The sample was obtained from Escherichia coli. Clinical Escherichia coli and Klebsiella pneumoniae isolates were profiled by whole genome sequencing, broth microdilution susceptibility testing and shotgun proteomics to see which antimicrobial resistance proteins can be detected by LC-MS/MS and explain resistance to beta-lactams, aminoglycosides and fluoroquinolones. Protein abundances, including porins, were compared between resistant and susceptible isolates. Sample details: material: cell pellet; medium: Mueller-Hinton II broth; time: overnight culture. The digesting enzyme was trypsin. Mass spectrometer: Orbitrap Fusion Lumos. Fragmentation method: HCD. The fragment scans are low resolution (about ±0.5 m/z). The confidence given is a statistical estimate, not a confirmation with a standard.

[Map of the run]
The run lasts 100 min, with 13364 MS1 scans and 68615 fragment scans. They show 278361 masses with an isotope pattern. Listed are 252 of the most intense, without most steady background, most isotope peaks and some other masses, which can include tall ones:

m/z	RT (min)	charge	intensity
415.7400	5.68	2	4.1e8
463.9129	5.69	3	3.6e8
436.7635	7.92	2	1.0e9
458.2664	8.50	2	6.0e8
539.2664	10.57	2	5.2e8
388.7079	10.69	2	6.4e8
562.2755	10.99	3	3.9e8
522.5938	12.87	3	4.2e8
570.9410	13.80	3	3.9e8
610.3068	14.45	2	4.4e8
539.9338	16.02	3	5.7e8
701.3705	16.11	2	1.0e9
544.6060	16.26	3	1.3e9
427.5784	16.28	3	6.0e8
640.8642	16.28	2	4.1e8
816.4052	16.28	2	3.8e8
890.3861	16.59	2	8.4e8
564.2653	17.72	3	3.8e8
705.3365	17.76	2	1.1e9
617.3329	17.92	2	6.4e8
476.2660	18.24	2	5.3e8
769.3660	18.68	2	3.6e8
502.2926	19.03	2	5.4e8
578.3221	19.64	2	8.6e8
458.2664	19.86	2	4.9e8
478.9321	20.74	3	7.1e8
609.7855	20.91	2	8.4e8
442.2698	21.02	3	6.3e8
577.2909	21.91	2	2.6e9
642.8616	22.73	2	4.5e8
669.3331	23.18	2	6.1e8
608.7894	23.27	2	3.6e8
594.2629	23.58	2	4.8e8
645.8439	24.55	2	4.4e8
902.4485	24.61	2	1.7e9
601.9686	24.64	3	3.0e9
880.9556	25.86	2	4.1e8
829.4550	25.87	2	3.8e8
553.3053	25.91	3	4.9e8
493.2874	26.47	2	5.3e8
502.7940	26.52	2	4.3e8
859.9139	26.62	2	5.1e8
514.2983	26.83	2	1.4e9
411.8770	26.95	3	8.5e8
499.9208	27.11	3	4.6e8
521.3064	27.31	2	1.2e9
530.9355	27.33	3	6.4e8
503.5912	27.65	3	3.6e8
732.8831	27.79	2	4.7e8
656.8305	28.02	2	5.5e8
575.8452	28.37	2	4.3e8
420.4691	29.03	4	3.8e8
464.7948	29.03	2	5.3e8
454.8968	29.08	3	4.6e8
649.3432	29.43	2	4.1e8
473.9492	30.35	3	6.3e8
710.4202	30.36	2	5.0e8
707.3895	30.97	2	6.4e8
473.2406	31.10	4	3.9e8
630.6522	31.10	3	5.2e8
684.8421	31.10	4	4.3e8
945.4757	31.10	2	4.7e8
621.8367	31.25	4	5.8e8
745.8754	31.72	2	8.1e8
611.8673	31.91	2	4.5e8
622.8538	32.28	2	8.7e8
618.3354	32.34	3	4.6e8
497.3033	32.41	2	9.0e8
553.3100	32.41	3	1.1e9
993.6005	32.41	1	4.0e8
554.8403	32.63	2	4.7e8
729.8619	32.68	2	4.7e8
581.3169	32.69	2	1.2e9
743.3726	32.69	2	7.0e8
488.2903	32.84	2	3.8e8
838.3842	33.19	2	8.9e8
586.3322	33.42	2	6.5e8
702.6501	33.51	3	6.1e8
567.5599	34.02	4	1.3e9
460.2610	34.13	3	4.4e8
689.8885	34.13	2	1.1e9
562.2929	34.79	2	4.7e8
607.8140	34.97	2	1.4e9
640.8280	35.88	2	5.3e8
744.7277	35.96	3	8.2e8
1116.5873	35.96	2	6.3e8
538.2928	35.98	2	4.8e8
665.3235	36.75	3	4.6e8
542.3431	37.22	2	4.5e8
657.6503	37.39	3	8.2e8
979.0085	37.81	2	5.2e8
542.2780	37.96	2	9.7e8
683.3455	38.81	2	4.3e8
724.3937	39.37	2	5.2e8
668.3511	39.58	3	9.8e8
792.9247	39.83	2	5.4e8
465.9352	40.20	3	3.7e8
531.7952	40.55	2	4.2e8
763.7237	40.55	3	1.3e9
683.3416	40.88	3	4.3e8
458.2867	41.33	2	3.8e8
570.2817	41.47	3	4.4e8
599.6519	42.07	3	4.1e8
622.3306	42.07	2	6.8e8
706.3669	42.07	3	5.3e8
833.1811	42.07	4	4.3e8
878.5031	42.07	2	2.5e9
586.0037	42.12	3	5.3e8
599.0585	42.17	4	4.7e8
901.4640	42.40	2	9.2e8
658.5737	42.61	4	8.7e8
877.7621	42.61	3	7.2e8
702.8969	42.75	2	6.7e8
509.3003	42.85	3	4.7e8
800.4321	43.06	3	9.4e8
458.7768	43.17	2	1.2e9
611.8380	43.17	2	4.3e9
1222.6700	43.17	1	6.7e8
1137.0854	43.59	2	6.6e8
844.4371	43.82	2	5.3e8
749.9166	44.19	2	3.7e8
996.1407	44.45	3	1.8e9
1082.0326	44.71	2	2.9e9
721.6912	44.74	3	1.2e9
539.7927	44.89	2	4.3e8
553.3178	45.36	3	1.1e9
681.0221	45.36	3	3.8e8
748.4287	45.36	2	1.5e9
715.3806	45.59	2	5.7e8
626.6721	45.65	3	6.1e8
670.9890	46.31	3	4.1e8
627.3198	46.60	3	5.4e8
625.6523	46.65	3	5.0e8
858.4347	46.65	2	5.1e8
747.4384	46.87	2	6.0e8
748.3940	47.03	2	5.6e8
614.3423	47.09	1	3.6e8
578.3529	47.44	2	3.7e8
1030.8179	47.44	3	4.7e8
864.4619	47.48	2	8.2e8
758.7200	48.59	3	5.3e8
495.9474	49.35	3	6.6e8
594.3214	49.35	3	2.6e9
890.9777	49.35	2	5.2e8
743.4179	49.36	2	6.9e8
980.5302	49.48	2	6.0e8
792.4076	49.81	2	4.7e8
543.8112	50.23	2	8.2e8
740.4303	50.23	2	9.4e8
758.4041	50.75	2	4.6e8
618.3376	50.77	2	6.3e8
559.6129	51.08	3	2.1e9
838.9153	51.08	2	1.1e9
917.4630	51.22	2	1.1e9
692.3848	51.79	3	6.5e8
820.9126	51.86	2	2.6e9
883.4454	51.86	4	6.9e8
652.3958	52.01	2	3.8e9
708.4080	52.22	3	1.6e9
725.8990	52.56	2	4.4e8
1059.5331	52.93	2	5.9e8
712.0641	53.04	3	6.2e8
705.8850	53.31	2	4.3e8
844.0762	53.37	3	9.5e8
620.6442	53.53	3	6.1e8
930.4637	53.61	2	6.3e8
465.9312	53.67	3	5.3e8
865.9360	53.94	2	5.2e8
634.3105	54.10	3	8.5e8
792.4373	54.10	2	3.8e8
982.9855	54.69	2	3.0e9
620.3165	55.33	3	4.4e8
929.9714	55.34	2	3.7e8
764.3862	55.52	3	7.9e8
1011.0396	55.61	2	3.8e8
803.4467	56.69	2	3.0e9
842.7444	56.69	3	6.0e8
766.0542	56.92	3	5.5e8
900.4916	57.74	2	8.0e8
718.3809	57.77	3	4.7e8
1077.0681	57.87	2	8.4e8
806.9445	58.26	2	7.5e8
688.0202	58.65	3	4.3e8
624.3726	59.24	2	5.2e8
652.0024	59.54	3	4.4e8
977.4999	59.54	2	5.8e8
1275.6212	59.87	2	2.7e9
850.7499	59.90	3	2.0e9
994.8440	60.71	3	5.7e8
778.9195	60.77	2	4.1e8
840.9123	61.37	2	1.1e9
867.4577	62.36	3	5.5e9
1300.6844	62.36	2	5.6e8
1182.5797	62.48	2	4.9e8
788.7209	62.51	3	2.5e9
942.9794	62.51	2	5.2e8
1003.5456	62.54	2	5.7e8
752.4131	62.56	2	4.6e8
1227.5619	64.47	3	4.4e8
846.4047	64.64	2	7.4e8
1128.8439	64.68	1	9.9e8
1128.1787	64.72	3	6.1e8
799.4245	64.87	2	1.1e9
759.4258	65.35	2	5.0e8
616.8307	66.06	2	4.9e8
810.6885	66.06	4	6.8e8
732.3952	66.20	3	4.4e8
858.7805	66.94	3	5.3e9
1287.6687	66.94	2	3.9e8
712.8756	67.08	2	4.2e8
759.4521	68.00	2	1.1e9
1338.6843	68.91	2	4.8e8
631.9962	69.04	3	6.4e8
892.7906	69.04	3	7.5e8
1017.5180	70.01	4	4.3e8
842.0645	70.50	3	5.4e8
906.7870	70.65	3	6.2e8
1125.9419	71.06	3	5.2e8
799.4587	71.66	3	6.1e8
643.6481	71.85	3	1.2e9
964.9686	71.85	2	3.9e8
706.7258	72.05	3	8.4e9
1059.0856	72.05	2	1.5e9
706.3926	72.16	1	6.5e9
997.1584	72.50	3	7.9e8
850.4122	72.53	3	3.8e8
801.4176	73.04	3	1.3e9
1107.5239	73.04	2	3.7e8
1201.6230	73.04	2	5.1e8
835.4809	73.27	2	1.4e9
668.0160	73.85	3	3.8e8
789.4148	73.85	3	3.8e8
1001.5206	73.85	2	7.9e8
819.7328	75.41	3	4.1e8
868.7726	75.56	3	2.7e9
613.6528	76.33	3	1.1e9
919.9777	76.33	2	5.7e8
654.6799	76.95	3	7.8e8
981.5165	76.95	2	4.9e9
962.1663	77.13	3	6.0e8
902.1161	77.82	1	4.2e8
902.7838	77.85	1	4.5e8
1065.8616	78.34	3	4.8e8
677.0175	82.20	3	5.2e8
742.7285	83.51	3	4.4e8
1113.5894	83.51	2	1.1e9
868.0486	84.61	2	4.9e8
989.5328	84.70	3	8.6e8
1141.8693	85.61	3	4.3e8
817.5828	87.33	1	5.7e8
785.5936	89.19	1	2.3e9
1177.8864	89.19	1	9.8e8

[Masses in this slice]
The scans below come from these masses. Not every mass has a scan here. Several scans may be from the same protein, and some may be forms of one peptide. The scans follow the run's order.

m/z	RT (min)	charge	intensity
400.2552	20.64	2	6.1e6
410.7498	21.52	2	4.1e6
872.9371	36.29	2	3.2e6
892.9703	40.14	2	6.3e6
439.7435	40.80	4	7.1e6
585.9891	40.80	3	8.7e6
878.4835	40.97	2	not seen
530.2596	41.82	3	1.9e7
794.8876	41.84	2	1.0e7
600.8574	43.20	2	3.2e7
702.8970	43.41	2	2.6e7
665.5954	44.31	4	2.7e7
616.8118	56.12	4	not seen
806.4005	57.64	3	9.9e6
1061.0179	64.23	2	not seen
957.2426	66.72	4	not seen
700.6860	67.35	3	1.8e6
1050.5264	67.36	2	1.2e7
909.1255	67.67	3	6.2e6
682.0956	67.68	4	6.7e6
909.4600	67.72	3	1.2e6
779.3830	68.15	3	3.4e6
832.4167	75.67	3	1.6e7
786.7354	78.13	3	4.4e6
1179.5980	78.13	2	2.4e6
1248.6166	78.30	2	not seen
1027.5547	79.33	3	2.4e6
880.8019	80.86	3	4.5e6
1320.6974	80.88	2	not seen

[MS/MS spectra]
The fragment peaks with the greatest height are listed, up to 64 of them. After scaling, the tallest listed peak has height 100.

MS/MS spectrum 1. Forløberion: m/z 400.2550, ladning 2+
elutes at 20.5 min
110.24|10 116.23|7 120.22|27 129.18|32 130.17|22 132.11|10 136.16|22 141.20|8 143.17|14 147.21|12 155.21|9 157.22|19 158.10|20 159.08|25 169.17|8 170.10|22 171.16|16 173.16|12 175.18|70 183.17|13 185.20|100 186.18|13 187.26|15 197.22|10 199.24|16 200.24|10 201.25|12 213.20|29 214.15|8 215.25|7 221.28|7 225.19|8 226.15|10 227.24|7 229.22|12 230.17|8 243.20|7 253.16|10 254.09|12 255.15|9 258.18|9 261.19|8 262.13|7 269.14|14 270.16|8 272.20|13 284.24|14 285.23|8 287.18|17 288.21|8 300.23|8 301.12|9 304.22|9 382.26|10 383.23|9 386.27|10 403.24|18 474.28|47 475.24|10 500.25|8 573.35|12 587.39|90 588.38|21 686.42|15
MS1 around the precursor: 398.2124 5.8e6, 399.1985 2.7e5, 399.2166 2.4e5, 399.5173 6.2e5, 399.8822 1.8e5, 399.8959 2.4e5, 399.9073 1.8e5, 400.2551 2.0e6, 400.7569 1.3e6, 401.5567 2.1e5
Candidate peptides:
* LVIAVER (very high, 98%)
From: Carbamoyl dehydratase HypE (hypE, P24193)
Ion assignments: y1 175.18; y2 304.22; y3 403.24; y4 474.28; y5 587.39; y6 686.42; b2 213.20; y1-NH3 158.10; y2-NH3 287.18; y3-NH3 386.27; a2 185.20; y4 isotope 475.24; y5 isotope 588.38

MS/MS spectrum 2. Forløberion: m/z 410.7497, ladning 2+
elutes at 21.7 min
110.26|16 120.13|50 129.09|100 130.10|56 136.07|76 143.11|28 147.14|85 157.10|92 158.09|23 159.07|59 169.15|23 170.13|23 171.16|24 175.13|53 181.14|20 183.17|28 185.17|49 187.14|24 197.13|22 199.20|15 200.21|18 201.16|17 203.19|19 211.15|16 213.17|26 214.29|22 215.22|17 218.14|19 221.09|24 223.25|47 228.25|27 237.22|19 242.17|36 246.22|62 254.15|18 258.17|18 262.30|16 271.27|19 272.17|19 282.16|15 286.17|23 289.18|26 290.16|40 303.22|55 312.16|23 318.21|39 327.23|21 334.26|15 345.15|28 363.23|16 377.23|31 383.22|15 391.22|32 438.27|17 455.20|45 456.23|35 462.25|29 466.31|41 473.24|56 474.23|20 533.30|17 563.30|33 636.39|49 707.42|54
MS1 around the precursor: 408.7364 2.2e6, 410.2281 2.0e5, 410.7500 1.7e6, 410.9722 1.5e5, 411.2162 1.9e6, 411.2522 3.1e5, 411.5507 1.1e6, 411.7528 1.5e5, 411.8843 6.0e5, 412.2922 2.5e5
Candidate peptides:
* LAGLYGVK (very high, 99%)
From: Carbamoyl dehydratase HypE (hypE, P24193)
Ion assignments: y1 147.14; y2 246.22; y3 303.22; y4 466.31; y5^2 290.16; y6 636.39; y7 707.42; b2 185.17; b3 242.17; y1-H2O 129.09; y3-NH3 286.17; a2 157.10; imm(Y) 136.07

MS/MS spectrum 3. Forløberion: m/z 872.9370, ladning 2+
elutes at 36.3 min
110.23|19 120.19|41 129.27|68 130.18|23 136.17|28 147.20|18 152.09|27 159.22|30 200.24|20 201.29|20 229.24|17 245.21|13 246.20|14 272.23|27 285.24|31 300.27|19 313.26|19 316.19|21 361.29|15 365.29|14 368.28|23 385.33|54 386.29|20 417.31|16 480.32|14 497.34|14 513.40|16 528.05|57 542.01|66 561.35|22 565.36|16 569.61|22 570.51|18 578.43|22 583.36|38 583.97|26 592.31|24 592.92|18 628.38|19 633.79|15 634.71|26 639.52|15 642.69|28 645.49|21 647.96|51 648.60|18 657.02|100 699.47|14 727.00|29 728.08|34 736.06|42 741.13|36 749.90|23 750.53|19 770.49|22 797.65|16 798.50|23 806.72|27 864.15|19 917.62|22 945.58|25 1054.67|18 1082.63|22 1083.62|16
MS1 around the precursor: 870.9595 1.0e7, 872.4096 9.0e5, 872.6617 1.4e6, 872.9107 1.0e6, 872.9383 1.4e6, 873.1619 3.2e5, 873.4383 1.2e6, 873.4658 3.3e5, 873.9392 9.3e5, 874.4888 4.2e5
Candidate peptides:
* RIDKEGVFHTEWLD (very high, 99%)
From: 6-phosphogluconate dehydrogenase, decarboxylating (gnd, P00350)
Ion assignments: b3 385.33; b4 513.40; b6 699.47; b7 798.50; b8 945.58; b9 1082.63; b9^2 542.01; b11^2 657.02; y2-H2O 229.24; b3-NH3 368.28; a1 129.27; p-H2O^2 864.15; imm(H) 110.23; imm(F) 120.19; imm(W) 159.22; b3 isotope 386.29; b9 isotope 1083.62

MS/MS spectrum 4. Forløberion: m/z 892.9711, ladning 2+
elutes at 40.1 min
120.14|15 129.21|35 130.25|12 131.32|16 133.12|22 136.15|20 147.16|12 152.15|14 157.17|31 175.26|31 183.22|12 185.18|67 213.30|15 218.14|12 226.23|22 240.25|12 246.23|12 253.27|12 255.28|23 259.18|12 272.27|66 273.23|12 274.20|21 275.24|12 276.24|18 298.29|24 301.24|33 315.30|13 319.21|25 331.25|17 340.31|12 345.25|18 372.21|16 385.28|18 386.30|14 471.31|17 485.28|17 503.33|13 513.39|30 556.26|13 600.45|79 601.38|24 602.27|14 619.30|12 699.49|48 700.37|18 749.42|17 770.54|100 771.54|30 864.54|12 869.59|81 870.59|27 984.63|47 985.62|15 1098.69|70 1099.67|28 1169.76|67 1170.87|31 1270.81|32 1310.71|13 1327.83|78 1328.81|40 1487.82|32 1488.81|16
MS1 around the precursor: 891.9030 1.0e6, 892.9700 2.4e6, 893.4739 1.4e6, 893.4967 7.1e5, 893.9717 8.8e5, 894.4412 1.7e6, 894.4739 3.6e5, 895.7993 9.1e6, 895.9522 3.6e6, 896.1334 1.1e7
Candidate peptides:
* LAIC(+57.02)GTANDVAVSGAIPR (very high, 99%)
From: Carbamoyl dehydratase HypE (hypE, P24193)
Ion assignments: y1 175.26; y2 272.27; y3 385.28; y5 513.39; y6 600.45; y7 699.49; y8 770.54; y9 869.59; y10 984.63; y11 1098.69; y12 1169.76; y13 1270.81; y14 1327.83; y15 1487.82; b2 185.18; b3 298.29; y2-NH3 255.28; a2 or y1-H2O 157.17; y6 isotope 601.38; y7 isotope 700.37; y8 isotope 771.54; y9 isotope 870.59; y10 isotope 985.62; y11 isotope 1099.67; y12 isotope 1170.87; y14 isotope 1328.81; y15 isotope 1488.81

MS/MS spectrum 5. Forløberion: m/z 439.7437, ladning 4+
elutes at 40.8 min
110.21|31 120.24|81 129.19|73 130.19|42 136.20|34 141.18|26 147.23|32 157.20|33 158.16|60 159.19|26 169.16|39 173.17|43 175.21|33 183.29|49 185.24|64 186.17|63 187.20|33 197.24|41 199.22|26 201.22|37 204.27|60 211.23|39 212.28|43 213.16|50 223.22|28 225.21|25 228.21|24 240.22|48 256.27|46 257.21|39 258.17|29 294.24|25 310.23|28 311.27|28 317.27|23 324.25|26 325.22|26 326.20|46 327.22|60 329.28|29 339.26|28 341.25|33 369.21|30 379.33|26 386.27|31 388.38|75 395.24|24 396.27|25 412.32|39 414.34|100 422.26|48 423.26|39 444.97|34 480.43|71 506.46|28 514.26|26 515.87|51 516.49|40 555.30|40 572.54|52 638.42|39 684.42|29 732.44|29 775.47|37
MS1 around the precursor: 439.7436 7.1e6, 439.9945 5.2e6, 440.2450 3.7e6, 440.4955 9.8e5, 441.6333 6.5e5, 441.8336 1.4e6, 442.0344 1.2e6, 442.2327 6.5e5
Candidate peptides:
* NAAEQVLAALHSHPLGK (very high, 99%)
From: Carbamoyl dehydratase HypE (hypE, P24193)
Ion assignments: y1 147.23; y2 204.27; y3 317.27; y4 414.34; y6 638.42; y7 775.47; y8^2 444.97; y9^2 480.43; y10^2 515.87; y11^2 572.54; b4 386.27; b5 514.26; y4-H2O 396.27; a2 158.16; imm(H) 110.21

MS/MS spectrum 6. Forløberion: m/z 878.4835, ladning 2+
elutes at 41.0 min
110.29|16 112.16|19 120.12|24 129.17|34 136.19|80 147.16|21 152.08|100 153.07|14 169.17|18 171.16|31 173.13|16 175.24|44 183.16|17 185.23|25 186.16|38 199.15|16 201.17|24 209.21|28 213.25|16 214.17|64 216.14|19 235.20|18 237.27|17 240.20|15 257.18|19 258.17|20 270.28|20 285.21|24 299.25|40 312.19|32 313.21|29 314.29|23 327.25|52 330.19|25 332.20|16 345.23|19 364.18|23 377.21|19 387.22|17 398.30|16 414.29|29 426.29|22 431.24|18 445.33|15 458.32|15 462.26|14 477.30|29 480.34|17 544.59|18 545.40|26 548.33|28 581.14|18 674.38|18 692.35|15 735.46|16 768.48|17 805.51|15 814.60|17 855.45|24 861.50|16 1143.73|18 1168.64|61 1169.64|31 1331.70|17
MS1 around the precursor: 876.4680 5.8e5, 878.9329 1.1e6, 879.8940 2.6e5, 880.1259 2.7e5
Candidate peptides:
* NAAEQVLAALHSHPLGK (low, 45%)
From: Carbamoyl dehydratase HypE (hypE, P24193), if the peptide is right
Ion assignments: y1 147.16; y4 414.29; y9^2 480.34; y11 1143.73; b2 186.16; b3 257.18; y1-H2O 129.17; y3-H2O 299.25; b2-NH3 169.17; b3-NH3 240.20; imm(H) 110.29

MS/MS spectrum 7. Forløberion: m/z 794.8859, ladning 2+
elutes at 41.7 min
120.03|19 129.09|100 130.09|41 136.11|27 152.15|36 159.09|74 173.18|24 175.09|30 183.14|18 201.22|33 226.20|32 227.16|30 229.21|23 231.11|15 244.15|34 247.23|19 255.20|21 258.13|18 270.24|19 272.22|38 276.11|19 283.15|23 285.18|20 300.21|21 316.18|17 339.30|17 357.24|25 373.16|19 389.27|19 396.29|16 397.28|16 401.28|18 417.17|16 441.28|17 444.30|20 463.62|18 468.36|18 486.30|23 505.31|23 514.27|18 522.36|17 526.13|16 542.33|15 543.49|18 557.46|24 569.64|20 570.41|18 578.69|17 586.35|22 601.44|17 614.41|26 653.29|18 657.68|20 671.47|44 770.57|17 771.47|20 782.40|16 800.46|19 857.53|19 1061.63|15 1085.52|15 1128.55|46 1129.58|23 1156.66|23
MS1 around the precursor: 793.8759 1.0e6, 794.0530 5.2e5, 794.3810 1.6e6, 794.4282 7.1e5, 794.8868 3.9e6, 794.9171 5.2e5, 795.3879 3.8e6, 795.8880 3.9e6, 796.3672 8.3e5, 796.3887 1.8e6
Candidate peptides:
* IDKEGVFHTEWLD (very high, 99%)
From: 6-phosphogluconate dehydrogenase, decarboxylating (gnd, P00350)
Ion assignments: y2 247.23; y6 800.46; b2 229.21; b3 357.24; b4 486.30; b10 1156.66; y6-H2O 782.40; y9-H2O 1085.52; b3-H2O 339.30; b4-H2O 468.36; b7-H2O 771.47; a2 201.22; b5 or y9-H2O^2 543.49; imm(F) 120.03; imm(W) 159.09

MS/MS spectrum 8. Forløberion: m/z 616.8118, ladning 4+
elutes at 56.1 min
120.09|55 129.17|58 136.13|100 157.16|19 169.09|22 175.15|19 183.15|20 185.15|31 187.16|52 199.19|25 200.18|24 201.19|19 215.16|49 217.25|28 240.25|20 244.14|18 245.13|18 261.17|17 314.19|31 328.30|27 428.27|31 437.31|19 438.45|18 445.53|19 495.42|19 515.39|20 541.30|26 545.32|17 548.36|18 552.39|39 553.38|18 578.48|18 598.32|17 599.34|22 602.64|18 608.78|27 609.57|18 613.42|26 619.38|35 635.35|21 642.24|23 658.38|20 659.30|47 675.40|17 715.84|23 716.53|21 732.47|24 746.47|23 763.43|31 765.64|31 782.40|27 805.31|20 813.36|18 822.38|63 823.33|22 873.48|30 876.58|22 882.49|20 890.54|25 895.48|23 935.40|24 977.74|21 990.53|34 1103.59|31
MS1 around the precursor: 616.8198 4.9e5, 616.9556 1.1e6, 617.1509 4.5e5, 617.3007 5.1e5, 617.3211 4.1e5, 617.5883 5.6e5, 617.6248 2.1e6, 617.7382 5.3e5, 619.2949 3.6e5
Candidate peptides:
* KDEDGNYLVDVILDEAANKGTGK (very high, 99%)
From: 6-phosphogluconate dehydrogenase, decarboxylating (gnd, P00350)
Ion assignments: y7 675.40; y8 746.47; y10 990.53; y11 1103.59; y11^2 552.39; y12^2 608.78; y14^2 715.84; y15^2 765.64; b2 244.14; b5 545.32; b6 659.30; b8 935.40; b16^2 895.48; y1-H2O 129.17; b6-NH3 642.24; b7-NH3 805.31; b3^2 or y2-NH3 187.16; y13^2 or y7-NH3 658.38; b7 or y16^2 822.38; imm(Y) 136.13

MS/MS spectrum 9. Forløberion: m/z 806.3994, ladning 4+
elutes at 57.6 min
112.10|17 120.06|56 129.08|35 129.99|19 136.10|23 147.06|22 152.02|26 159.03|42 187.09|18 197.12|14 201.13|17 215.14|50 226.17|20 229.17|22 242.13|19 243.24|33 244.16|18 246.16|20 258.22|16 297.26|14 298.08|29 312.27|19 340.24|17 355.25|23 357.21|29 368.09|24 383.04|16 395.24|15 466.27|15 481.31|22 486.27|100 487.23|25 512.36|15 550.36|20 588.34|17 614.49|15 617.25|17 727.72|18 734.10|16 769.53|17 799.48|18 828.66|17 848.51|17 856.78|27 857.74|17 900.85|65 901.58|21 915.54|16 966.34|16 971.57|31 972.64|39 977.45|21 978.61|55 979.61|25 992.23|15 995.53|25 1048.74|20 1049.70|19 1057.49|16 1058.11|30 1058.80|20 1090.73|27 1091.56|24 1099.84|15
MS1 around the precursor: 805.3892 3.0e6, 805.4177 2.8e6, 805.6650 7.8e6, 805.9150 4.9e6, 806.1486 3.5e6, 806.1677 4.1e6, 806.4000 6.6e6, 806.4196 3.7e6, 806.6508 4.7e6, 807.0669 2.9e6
Candidate peptides:
* ELSAEGFNFIGTGVSGGEEGALKGPSIMPGGQK at M+1 (high, 85%)
From: 6-phosphogluconate dehydrogenase, decarboxylating (gnd, P00350)
Ion assignments: y1 147.06; y5 486.27; y6 617.25; y10 971.57; y11 1099.84; y11^2 550.36; y17^2 828.66; y19^2 900.85; y21^2 978.61; y23^2 1057.49; b2 243.24; b8 848.51; b9 995.53; y1-H2O 129.08; y2-NH3 258.22; y8-H2O 799.48; b3-H2O 312.27; b5-H2O 512.36; b9-H2O 977.45; a2 215.14; imm(F) 120.06; y5 isotope 487.23

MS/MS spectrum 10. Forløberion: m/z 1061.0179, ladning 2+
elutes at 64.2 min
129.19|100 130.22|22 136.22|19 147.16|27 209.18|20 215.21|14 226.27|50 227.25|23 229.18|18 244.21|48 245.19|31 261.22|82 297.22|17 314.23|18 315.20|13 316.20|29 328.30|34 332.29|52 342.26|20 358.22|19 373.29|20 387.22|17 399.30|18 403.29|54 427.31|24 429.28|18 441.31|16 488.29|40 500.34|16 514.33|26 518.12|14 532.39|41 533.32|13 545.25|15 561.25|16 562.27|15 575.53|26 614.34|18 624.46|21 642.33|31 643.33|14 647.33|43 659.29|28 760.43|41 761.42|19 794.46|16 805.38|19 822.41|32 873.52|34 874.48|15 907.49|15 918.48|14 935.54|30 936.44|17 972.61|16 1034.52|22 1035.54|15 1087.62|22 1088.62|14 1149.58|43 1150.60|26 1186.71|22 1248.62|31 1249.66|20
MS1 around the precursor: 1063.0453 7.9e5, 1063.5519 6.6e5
Relative to scan 8, this peptide measures about 343.20 Da lighter. The peaks in common include scan 8's b2, b5, b6 and b8. Shifted by that mass: scan 8's y7 to 332.29 (y3 here), y8 to 403.29 (y4 here), y10 to 647.33 (y6 here), y11 to 760.43 (y7 here).
Candidate peptides:
* KDEDGNYLVDVILDEAANK (very high, 99%)
From: 6-phosphogluconate dehydrogenase, decarboxylating (gnd, P00350)
Ion assignments: y1 147.16; y2 261.22; y3 332.29; y4 403.29; y5 532.39; y6 647.33; y7 760.43; y8 873.52; y9 972.61; y10 1087.62; y11 1186.71; b2 244.21; b3 373.29; b4 488.29; b5 545.25; b6 659.29; b7 822.41; b8 935.54; b9 1034.52; b10 1149.58; b10^2 575.53; b11 1248.62; y1-H2O 129.19; y3-H2O 314.23; y5-H2O 514.33; b2-H2O 226.27; b6-NH3 642.33; b7-NH3 805.38; b8-NH3 918.48; a7 794.46; a8 907.49; imm(Y) 136.22; y5 isotope 533.32; b6-NH3 isotope 643.33; y7 isotope 761.42; y8 isotope 874.48; b8 isotope 936.44; b9 isotope 1035.54; y10 isotope 1088.62; b10 isotope 1150.60; b11 isotope 1249.66

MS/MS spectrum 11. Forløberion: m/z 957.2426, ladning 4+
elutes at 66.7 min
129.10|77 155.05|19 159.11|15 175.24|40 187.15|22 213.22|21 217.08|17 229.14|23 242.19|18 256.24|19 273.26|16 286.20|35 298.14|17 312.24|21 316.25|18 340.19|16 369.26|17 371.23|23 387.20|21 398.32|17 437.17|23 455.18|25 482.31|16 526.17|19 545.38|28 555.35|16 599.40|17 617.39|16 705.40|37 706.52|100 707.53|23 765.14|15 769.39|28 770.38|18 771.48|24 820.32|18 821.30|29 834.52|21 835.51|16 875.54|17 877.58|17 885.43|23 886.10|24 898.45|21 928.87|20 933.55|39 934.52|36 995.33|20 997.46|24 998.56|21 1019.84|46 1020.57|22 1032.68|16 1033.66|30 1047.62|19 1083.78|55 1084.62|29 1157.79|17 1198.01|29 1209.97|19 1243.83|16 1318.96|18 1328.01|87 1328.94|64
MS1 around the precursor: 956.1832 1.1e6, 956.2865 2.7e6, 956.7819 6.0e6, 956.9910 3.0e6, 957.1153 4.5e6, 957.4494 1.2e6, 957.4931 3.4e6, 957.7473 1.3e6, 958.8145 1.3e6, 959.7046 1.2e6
Candidate peptides:
* AGAGTDAAIDSLKPYLDKGDIIIDGGNTFFQDTIRR at M+1 (high, 85%)
From: 6-phosphogluconate dehydrogenase, decarboxylating (gnd, P00350)
Ion assignments: y1 175.24; y4 545.38; y12^2 706.52; y16^2 933.55; y18^2 1019.84; y19^2 1083.78; y21^2 1198.01; y23^2 1328.01; b2 129.10; y6-NH3 771.48; b5-H2O 340.19; b6-H2O 455.18; b7-H2O 526.17; a4 229.14

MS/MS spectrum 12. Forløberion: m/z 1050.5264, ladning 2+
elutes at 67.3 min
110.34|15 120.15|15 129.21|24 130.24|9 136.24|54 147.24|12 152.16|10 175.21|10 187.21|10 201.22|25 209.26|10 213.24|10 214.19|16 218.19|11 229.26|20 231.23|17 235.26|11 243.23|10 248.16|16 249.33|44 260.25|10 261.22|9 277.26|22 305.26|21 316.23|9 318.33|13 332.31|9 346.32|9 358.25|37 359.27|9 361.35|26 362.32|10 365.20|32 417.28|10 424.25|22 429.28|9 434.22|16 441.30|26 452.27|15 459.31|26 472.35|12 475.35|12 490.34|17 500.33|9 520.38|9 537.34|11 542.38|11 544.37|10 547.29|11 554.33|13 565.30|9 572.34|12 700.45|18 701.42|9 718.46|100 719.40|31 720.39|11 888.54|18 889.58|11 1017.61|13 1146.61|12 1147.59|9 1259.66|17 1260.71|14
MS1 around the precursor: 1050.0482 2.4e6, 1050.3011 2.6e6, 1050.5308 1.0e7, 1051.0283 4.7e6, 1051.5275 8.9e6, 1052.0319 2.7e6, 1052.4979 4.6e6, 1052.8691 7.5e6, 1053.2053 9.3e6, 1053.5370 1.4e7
Candidate peptides:
* YLSC(+57.02)GFILEEGLPMETLK (very high, 99%)
From: Carbamoyl dehydratase HypE (hypE, P24193)
Ion assignments: y1 147.24; y2 260.25; y3 361.35; y4 490.34; y6 718.46; y8 888.54; y9 1017.61; y10 1146.61; y11 1259.66; b2 277.26; y1-H2O 129.21; y2-NH3 243.23; y4-H2O 472.35; b3-H2O 346.32; a2 249.33; y6-H2O or a6 700.45; imm(F) 120.15; y6 isotope 719.40; y8 isotope 889.58; y10 isotope 1147.59; y11 isotope 1260.71

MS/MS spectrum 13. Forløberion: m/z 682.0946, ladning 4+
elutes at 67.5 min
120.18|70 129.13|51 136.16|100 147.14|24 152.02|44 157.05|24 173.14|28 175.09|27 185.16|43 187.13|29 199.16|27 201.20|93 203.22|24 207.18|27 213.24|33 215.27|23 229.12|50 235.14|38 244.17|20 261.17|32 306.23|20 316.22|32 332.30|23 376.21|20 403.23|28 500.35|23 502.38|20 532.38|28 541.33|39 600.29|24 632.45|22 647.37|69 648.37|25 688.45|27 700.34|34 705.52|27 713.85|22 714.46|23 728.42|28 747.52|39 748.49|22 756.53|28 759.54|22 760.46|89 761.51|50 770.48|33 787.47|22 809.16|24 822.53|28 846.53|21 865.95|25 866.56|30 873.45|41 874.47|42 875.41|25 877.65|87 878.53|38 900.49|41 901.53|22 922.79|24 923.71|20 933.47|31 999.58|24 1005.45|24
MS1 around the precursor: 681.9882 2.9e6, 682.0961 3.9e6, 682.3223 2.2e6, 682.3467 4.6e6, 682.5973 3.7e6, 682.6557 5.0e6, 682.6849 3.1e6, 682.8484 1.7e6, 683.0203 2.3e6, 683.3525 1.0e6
Against scan 10, this peptide measures about 604.33 Da heavier. The peaks in common include scan 10's y1, y2, y3, y4, y5, y6, y7 and y8. Moved by the same mass, divided by the ion's charge: scan 10's b10^2 to 877.65 (b15^2 here).
Candidate peptides:
* DIFTKKDEDGNYLVDVILDEAANK (very high, 99%)
From: 6-phosphogluconate dehydrogenase, decarboxylating (gnd, P00350)
Ion assignments: y1 147.14; y2 261.17; y3 332.30; y4 403.23; y5 532.38; y6 647.37; y7 760.46; y8 873.45; b2 229.12; b3 376.21; b11^2 632.45; b12^2 713.85; b13^2 770.48; b15^2 877.65; y1-H2O 129.13; y2-NH3 244.17; y16-H2O^2 865.95; a2 201.20; imm(F) 120.18; imm(Y) 136.16; y6 isotope 648.37; y7 isotope 761.51

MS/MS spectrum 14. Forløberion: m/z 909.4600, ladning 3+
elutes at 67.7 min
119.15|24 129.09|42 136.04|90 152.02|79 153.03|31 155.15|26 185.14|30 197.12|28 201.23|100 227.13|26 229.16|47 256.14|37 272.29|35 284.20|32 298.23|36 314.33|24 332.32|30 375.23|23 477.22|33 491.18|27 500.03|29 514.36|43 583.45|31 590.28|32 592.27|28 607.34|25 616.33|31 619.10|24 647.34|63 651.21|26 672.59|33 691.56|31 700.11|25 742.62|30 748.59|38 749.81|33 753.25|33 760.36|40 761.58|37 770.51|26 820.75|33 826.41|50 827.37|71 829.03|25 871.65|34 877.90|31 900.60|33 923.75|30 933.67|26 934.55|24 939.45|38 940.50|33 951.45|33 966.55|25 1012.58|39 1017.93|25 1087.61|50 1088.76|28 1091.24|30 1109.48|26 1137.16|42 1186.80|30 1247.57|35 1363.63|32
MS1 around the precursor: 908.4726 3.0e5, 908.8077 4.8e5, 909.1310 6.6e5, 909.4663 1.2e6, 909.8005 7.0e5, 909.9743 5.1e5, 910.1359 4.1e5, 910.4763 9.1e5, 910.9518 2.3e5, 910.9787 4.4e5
Candidate peptides:
* DIFTKKDEDGNYLVDVILDEAANK at M+1 (high, 85%)
* DIFTKKDEDGN(+0.98)YLVDVILDEAANK (very low, 5%)
The 1 Da shift has two readings: isotope or deamidation.
From: 6-phosphogluconate dehydrogenase, decarboxylating (gnd, P00350)
Ion assignments (top candidate): y3 332.32; y6 647.34; y7 760.36; y10 1087.61; y11 1186.80; y17^2 939.45; b2 229.16; b4 477.22; b13^2 770.51; b15^2 877.90; a2 201.23; imm(Y) 136.04; y10 isotope 1088.76

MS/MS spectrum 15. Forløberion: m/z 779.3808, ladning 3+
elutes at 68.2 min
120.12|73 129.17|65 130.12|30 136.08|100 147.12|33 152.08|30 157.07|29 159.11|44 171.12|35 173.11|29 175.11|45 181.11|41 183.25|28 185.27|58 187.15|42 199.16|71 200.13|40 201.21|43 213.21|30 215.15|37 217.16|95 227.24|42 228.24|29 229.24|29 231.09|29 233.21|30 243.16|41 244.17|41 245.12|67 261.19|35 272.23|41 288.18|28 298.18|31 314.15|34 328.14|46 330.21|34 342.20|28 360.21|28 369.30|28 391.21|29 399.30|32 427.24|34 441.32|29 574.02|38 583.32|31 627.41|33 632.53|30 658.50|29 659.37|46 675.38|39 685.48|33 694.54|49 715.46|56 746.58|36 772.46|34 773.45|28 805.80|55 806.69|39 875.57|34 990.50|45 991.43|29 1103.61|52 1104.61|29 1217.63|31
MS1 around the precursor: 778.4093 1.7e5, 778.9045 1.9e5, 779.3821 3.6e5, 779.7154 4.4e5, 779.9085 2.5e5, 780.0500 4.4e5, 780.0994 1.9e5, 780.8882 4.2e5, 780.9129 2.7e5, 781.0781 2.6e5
Against scan 8, this peptide measures about 128.10 Da lighter. Recurring here: that scan's y7, y8, y10 and y11.
Candidate peptides:
* DEDGNYLVDVILDEAANKGTGK (very high, 99%)
From: 6-phosphogluconate dehydrogenase, decarboxylating (gnd, P00350)
Ion assignments: y1 147.12; y7 675.38; y8 746.58; y9 875.57; y10 990.50; y11 1103.61; y13^2 658.50; b2 245.12; b3 360.21; y1-H2O 129.17; y3-NH3 288.18; b3-H2O 342.20; a2 217.16; imm(Y) 136.08; y10 isotope 991.43; y11 isotope 1104.61

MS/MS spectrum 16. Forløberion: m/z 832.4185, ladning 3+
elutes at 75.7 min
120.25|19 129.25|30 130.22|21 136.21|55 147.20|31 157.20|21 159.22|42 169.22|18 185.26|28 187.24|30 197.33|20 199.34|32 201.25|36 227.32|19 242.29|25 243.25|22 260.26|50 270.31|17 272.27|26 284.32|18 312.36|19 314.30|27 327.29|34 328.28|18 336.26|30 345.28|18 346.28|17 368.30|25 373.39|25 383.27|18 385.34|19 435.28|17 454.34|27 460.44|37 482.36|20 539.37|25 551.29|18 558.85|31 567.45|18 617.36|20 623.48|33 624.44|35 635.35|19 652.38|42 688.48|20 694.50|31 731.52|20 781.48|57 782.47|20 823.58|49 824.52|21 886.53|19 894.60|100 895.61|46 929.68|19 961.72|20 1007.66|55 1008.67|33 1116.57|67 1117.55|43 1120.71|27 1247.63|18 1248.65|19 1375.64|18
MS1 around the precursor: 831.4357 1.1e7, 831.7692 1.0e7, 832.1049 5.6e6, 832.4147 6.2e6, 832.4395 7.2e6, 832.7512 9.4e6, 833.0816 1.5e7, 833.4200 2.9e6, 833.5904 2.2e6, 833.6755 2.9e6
Candidate peptides:
* MVHNGIEYGDMQLIAEAYSLLK (very high, 99%)
From: 6-phosphogluconate dehydrogenase, decarboxylating (gnd, P00350)
Ion assignments: y1 147.20; y2 260.26; y3 373.39; y3^2 187.24; y4 460.44; y5 623.48; y5^2 312.36; y6 694.50; y7 823.58; y8 894.60; y9 1007.66; y10 1120.71; b3 368.30; b4 482.36; b5 539.37; b5^2 270.31; b6 652.38; b7 781.48; b10 1116.57; b10^2 558.85; b11 1247.63; b11^2 624.44; b12 1375.64; b12^2 688.48; y1-H2O 129.25; y2-H2O 242.29; b6-NH3 635.35; a4 454.34; imm(Y) 136.21; b7 isotope 782.47; y7 isotope 824.52; y8 isotope 895.61; y9 isotope 1008.67; b10 isotope 1117.55

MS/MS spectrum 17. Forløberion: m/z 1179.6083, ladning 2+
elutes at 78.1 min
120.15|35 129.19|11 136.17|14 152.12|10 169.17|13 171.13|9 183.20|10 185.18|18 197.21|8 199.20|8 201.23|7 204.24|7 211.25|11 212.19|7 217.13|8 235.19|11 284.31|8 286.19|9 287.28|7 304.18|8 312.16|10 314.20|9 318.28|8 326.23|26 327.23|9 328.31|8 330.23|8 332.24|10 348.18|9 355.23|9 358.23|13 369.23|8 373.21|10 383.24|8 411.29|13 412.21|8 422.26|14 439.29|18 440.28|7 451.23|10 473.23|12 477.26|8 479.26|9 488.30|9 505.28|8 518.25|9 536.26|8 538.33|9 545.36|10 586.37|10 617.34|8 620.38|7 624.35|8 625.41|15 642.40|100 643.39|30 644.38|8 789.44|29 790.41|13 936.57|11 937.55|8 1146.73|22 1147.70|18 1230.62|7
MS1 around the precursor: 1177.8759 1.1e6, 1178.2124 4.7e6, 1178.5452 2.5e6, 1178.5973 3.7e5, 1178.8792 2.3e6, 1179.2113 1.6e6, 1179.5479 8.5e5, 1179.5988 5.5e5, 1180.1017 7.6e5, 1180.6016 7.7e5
Candidate peptides:
* LAFSTDSYVIDPLFFPGGNIGK (high, 90%)
From: Carbamoyl dehydratase HypE (hypE, P24193)
Ion assignments: y2 204.24; y5 488.30; y6 545.36; y7 642.40; y8 789.44; y9 936.57; y11 1146.73; b2 185.18; b3 332.24; y1-H2O 129.19; y7-H2O 624.35; y7-NH3 625.41; b3-H2O 314.20; b6-H2O 617.34; a3 304.18; imm(F) 120.15; imm(Y) 136.17; y7 isotope 643.39; y8 isotope 790.41; y9 isotope 937.55; y11 isotope 1147.70

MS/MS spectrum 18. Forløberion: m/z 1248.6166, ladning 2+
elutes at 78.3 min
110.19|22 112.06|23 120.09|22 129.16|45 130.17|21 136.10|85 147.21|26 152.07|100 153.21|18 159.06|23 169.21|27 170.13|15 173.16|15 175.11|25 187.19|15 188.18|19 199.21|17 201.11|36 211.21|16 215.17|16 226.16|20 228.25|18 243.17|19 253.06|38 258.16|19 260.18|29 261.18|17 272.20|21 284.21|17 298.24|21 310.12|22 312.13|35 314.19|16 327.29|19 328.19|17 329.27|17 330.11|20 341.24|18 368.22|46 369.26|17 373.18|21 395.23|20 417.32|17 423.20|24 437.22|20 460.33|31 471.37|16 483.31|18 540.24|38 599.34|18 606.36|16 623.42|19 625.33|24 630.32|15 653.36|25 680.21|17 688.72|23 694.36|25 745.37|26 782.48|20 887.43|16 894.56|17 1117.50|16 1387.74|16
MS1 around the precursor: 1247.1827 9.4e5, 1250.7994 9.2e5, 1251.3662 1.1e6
Compared with scan 16, the neutral mass is about 0.98 Da heavier. Recurring here: scan 16's b3, y1, y2, y3, y4, y5, y6 and y8.
Candidate peptides:
* MVHN(+0.98)GIEYGDMQLIAEAYSLLK (high, 95%)
From: 6-phosphogluconate dehydrogenase, decarboxylating (gnd, P00350)
Ion assignments: y1 147.21; y2 260.18; y3 373.18; y4 460.33; y5 623.42; y6 694.36; y8 894.56; b3 368.22; b4 483.31; b5 540.24; b6 653.36; b7 782.48; b10 1117.50; b13^2 745.37; y1-H2O 129.16; y2-NH3 243.17; y5-NH3 606.36; a6 625.33; imm(H) 110.19; imm(Y) 136.10

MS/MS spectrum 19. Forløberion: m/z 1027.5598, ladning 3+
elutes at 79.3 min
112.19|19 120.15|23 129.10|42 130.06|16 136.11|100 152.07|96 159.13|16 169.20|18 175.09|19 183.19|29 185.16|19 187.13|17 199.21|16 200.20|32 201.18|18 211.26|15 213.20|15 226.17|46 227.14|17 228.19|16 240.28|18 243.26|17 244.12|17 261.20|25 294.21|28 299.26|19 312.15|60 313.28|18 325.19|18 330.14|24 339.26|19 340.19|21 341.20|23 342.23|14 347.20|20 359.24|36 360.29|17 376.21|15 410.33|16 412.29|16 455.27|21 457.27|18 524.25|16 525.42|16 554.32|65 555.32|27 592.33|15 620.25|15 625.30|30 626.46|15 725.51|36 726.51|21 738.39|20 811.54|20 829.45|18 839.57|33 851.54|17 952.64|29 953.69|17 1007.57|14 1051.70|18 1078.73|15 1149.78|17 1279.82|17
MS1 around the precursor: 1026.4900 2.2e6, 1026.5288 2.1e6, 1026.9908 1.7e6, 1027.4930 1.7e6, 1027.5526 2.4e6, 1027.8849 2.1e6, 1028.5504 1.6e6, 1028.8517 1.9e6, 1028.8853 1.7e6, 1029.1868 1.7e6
Candidate peptides:
* AQFLQKITDAYAENPQIANLLLAPYFK (high, 90%)
From: 6-phosphogluconate dehydrogenase, decarboxylating (gnd, P00350)
Ion assignments: y2 294.21; y3 457.27; y4 554.32; y5 625.30; y6 738.39; y7 851.54; y9 1078.73; y10 1149.78; b2 200.20; b3 347.20; b7 829.45; b11 1279.82; y1-H2O 129.10; b3-NH3 330.14; b7-H2O 811.54; imm(F) 120.15; imm(Y) 136.11; y4 isotope 555.32; y5 isotope 626.46

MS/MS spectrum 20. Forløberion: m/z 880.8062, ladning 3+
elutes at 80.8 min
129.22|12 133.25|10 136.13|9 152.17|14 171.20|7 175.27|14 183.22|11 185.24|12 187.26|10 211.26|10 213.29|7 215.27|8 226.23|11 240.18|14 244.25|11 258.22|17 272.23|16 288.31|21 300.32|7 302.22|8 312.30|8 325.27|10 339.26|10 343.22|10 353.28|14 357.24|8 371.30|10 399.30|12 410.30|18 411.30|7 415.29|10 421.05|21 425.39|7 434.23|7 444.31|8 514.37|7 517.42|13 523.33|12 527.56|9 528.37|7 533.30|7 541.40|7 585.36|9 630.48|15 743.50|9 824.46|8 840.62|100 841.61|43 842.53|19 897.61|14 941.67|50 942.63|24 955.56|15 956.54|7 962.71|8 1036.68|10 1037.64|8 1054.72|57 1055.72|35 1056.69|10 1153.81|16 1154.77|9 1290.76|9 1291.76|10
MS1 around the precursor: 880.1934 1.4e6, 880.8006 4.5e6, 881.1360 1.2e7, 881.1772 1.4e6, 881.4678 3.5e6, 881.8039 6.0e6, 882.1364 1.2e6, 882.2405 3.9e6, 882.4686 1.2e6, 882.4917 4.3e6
Candidate peptides:
* EQLGLDGELVSDC(+57.02)AVLTPLIQTLR (very high, 99%)
From: Carbamoyl dehydratase HypE (hypE, P24193)
Ion assignments: y1 175.27; y2 288.31; y4 517.42; y5 630.48; y6 743.50; y7 840.62; y7^2 421.05; y8 941.67; y9 1054.72; y10 1153.81; b2 258.22; b3 371.30; b5 541.40; b9 955.56; b2-H2O 240.18; b3-H2O 353.28; b4-H2O 410.30; b5-H2O 523.33; b8-H2O 824.46; a3 343.22; b10-H2O or y9-H2O 1036.68; y7 isotope 841.61; y8 isotope 942.63; b9 isotope 956.54; y9 isotope 1055.72; y10 isotope 1154.77

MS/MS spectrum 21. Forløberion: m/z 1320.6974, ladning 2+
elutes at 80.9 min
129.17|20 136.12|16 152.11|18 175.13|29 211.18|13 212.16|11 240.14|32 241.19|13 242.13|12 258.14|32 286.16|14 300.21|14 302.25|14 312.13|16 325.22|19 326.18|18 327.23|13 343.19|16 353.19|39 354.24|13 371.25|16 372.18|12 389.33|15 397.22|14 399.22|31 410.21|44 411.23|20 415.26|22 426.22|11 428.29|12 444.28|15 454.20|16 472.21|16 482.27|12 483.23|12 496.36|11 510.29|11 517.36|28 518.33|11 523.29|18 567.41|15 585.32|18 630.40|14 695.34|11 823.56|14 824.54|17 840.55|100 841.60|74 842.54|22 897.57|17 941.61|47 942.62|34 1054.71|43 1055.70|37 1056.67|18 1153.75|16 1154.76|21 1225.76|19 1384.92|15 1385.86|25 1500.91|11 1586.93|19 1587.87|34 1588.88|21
Same neutral mass as scan 20, at another charge and at about the same time. The peaks in common include scan 20's b3, y1, y4, y5, y7, y8, y9 and y10.
Candidate peptides:
* EQLGLDGELVSDC(+57.02)AVLTPLIQTLR (very high, 99%)
From: Carbamoyl dehydratase HypE (hypE, P24193)
Ion assignments: y1 175.13; y3 389.33; y4 517.36; y5 630.40; y7 840.55; y8 941.61; y9 1054.71; y10 1153.75; y12 1384.92; y14 1586.93; b2 258.14; b3 371.25; b4 428.29; y7-NH3 823.56; b2-H2O 240.14; b3-H2O 353.19; b4-H2O 410.21; b5-H2O 523.29; b7-H2O 695.34; b8-H2O 824.54; a3 343.19; y4 isotope 518.33; y8 isotope 942.62

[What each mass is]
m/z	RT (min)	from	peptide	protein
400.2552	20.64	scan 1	LVIAVER	hypE
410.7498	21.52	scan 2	LAGLYGVK	hypE
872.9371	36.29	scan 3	RIDKEGVFHTEWLD	gnd
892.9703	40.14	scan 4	LAIC(+57.02)GTANDVAVSGAIPR	hypE
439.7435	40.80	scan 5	NAAEQVLAALHSHPLGK	hypE
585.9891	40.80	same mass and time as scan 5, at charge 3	NAAEQVLAALHSHPLGK	hypE
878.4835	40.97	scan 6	NAAEQVLAALHSHPLGK (only a guess)	hypE, if the peptide is right
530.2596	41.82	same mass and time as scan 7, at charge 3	IDKEGVFHTEWLD	gnd
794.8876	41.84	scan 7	IDKEGVFHTEWLD	gnd
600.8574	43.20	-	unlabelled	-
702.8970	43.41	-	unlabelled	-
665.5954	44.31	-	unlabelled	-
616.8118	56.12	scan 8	KDEDGNYLVDVILDEAANKGTGK	gnd
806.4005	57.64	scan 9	ELSAEGFNFIGTGVSGGEEGALKGPSIMPGGQK at M+1	gnd
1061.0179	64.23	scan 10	KDEDGNYLVDVILDEAANK	gnd
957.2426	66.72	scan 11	AGAGTDAAIDSLKPYLDKGDIIIDGGNTFFQDTIRR at M+1	gnd
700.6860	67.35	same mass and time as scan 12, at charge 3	YLSC(+57.02)GFILEEGLPMETLK	hypE
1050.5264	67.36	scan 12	YLSC(+57.02)GFILEEGLPMETLK	hypE
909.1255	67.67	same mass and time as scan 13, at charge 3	DIFTKKDEDGNYLVDVILDEAANK	gnd
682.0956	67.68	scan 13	DIFTKKDEDGNYLVDVILDEAANK	gnd
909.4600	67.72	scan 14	DIFTKKDEDGNYLVDVILDEAANK at M+1	gnd
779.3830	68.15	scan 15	DEDGNYLVDVILDEAANKGTGK	gnd
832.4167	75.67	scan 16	MVHNGIEYGDMQLIAEAYSLLK	gnd
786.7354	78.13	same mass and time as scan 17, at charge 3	LAFSTDSYVIDPLFFPGGNIGK	hypE
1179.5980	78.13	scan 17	LAFSTDSYVIDPLFFPGGNIGK	hypE
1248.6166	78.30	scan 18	MVHN(+0.98)GIEYGDMQLIAEAYSLLK	gnd
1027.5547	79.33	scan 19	AQFLQKITDAYAENPQIANLLLAPYFK	gnd
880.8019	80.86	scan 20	EQLGLDGELVSDC(+57.02)AVLTPLIQTLR	hypE
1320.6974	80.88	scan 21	EQLGLDGELVSDC(+57.02)AVLTPLIQTLR	hypE

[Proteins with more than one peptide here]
- Scans 1, 2, 4, 5, 12, 17, 20 and 21: 7 peptides of Carbamoyl dehydratase HypE (hypE, P24193). These scans cover residues 53-110, 188-211, 275-298 and 314-321 of its 336 residues. Scan 6 may belong here too.
- Scans 3, 7, 8, 9, 10, 11, 13, 14, 15, 16, 18 and 19: 10 peptides of 6-phosphogluconate dehydrogenase, decarboxylating (gnd, P00350). These scans cover residues 76-111, 114-146, 184-205, 237-264, 368-394 and 455-468 of its 468 residues.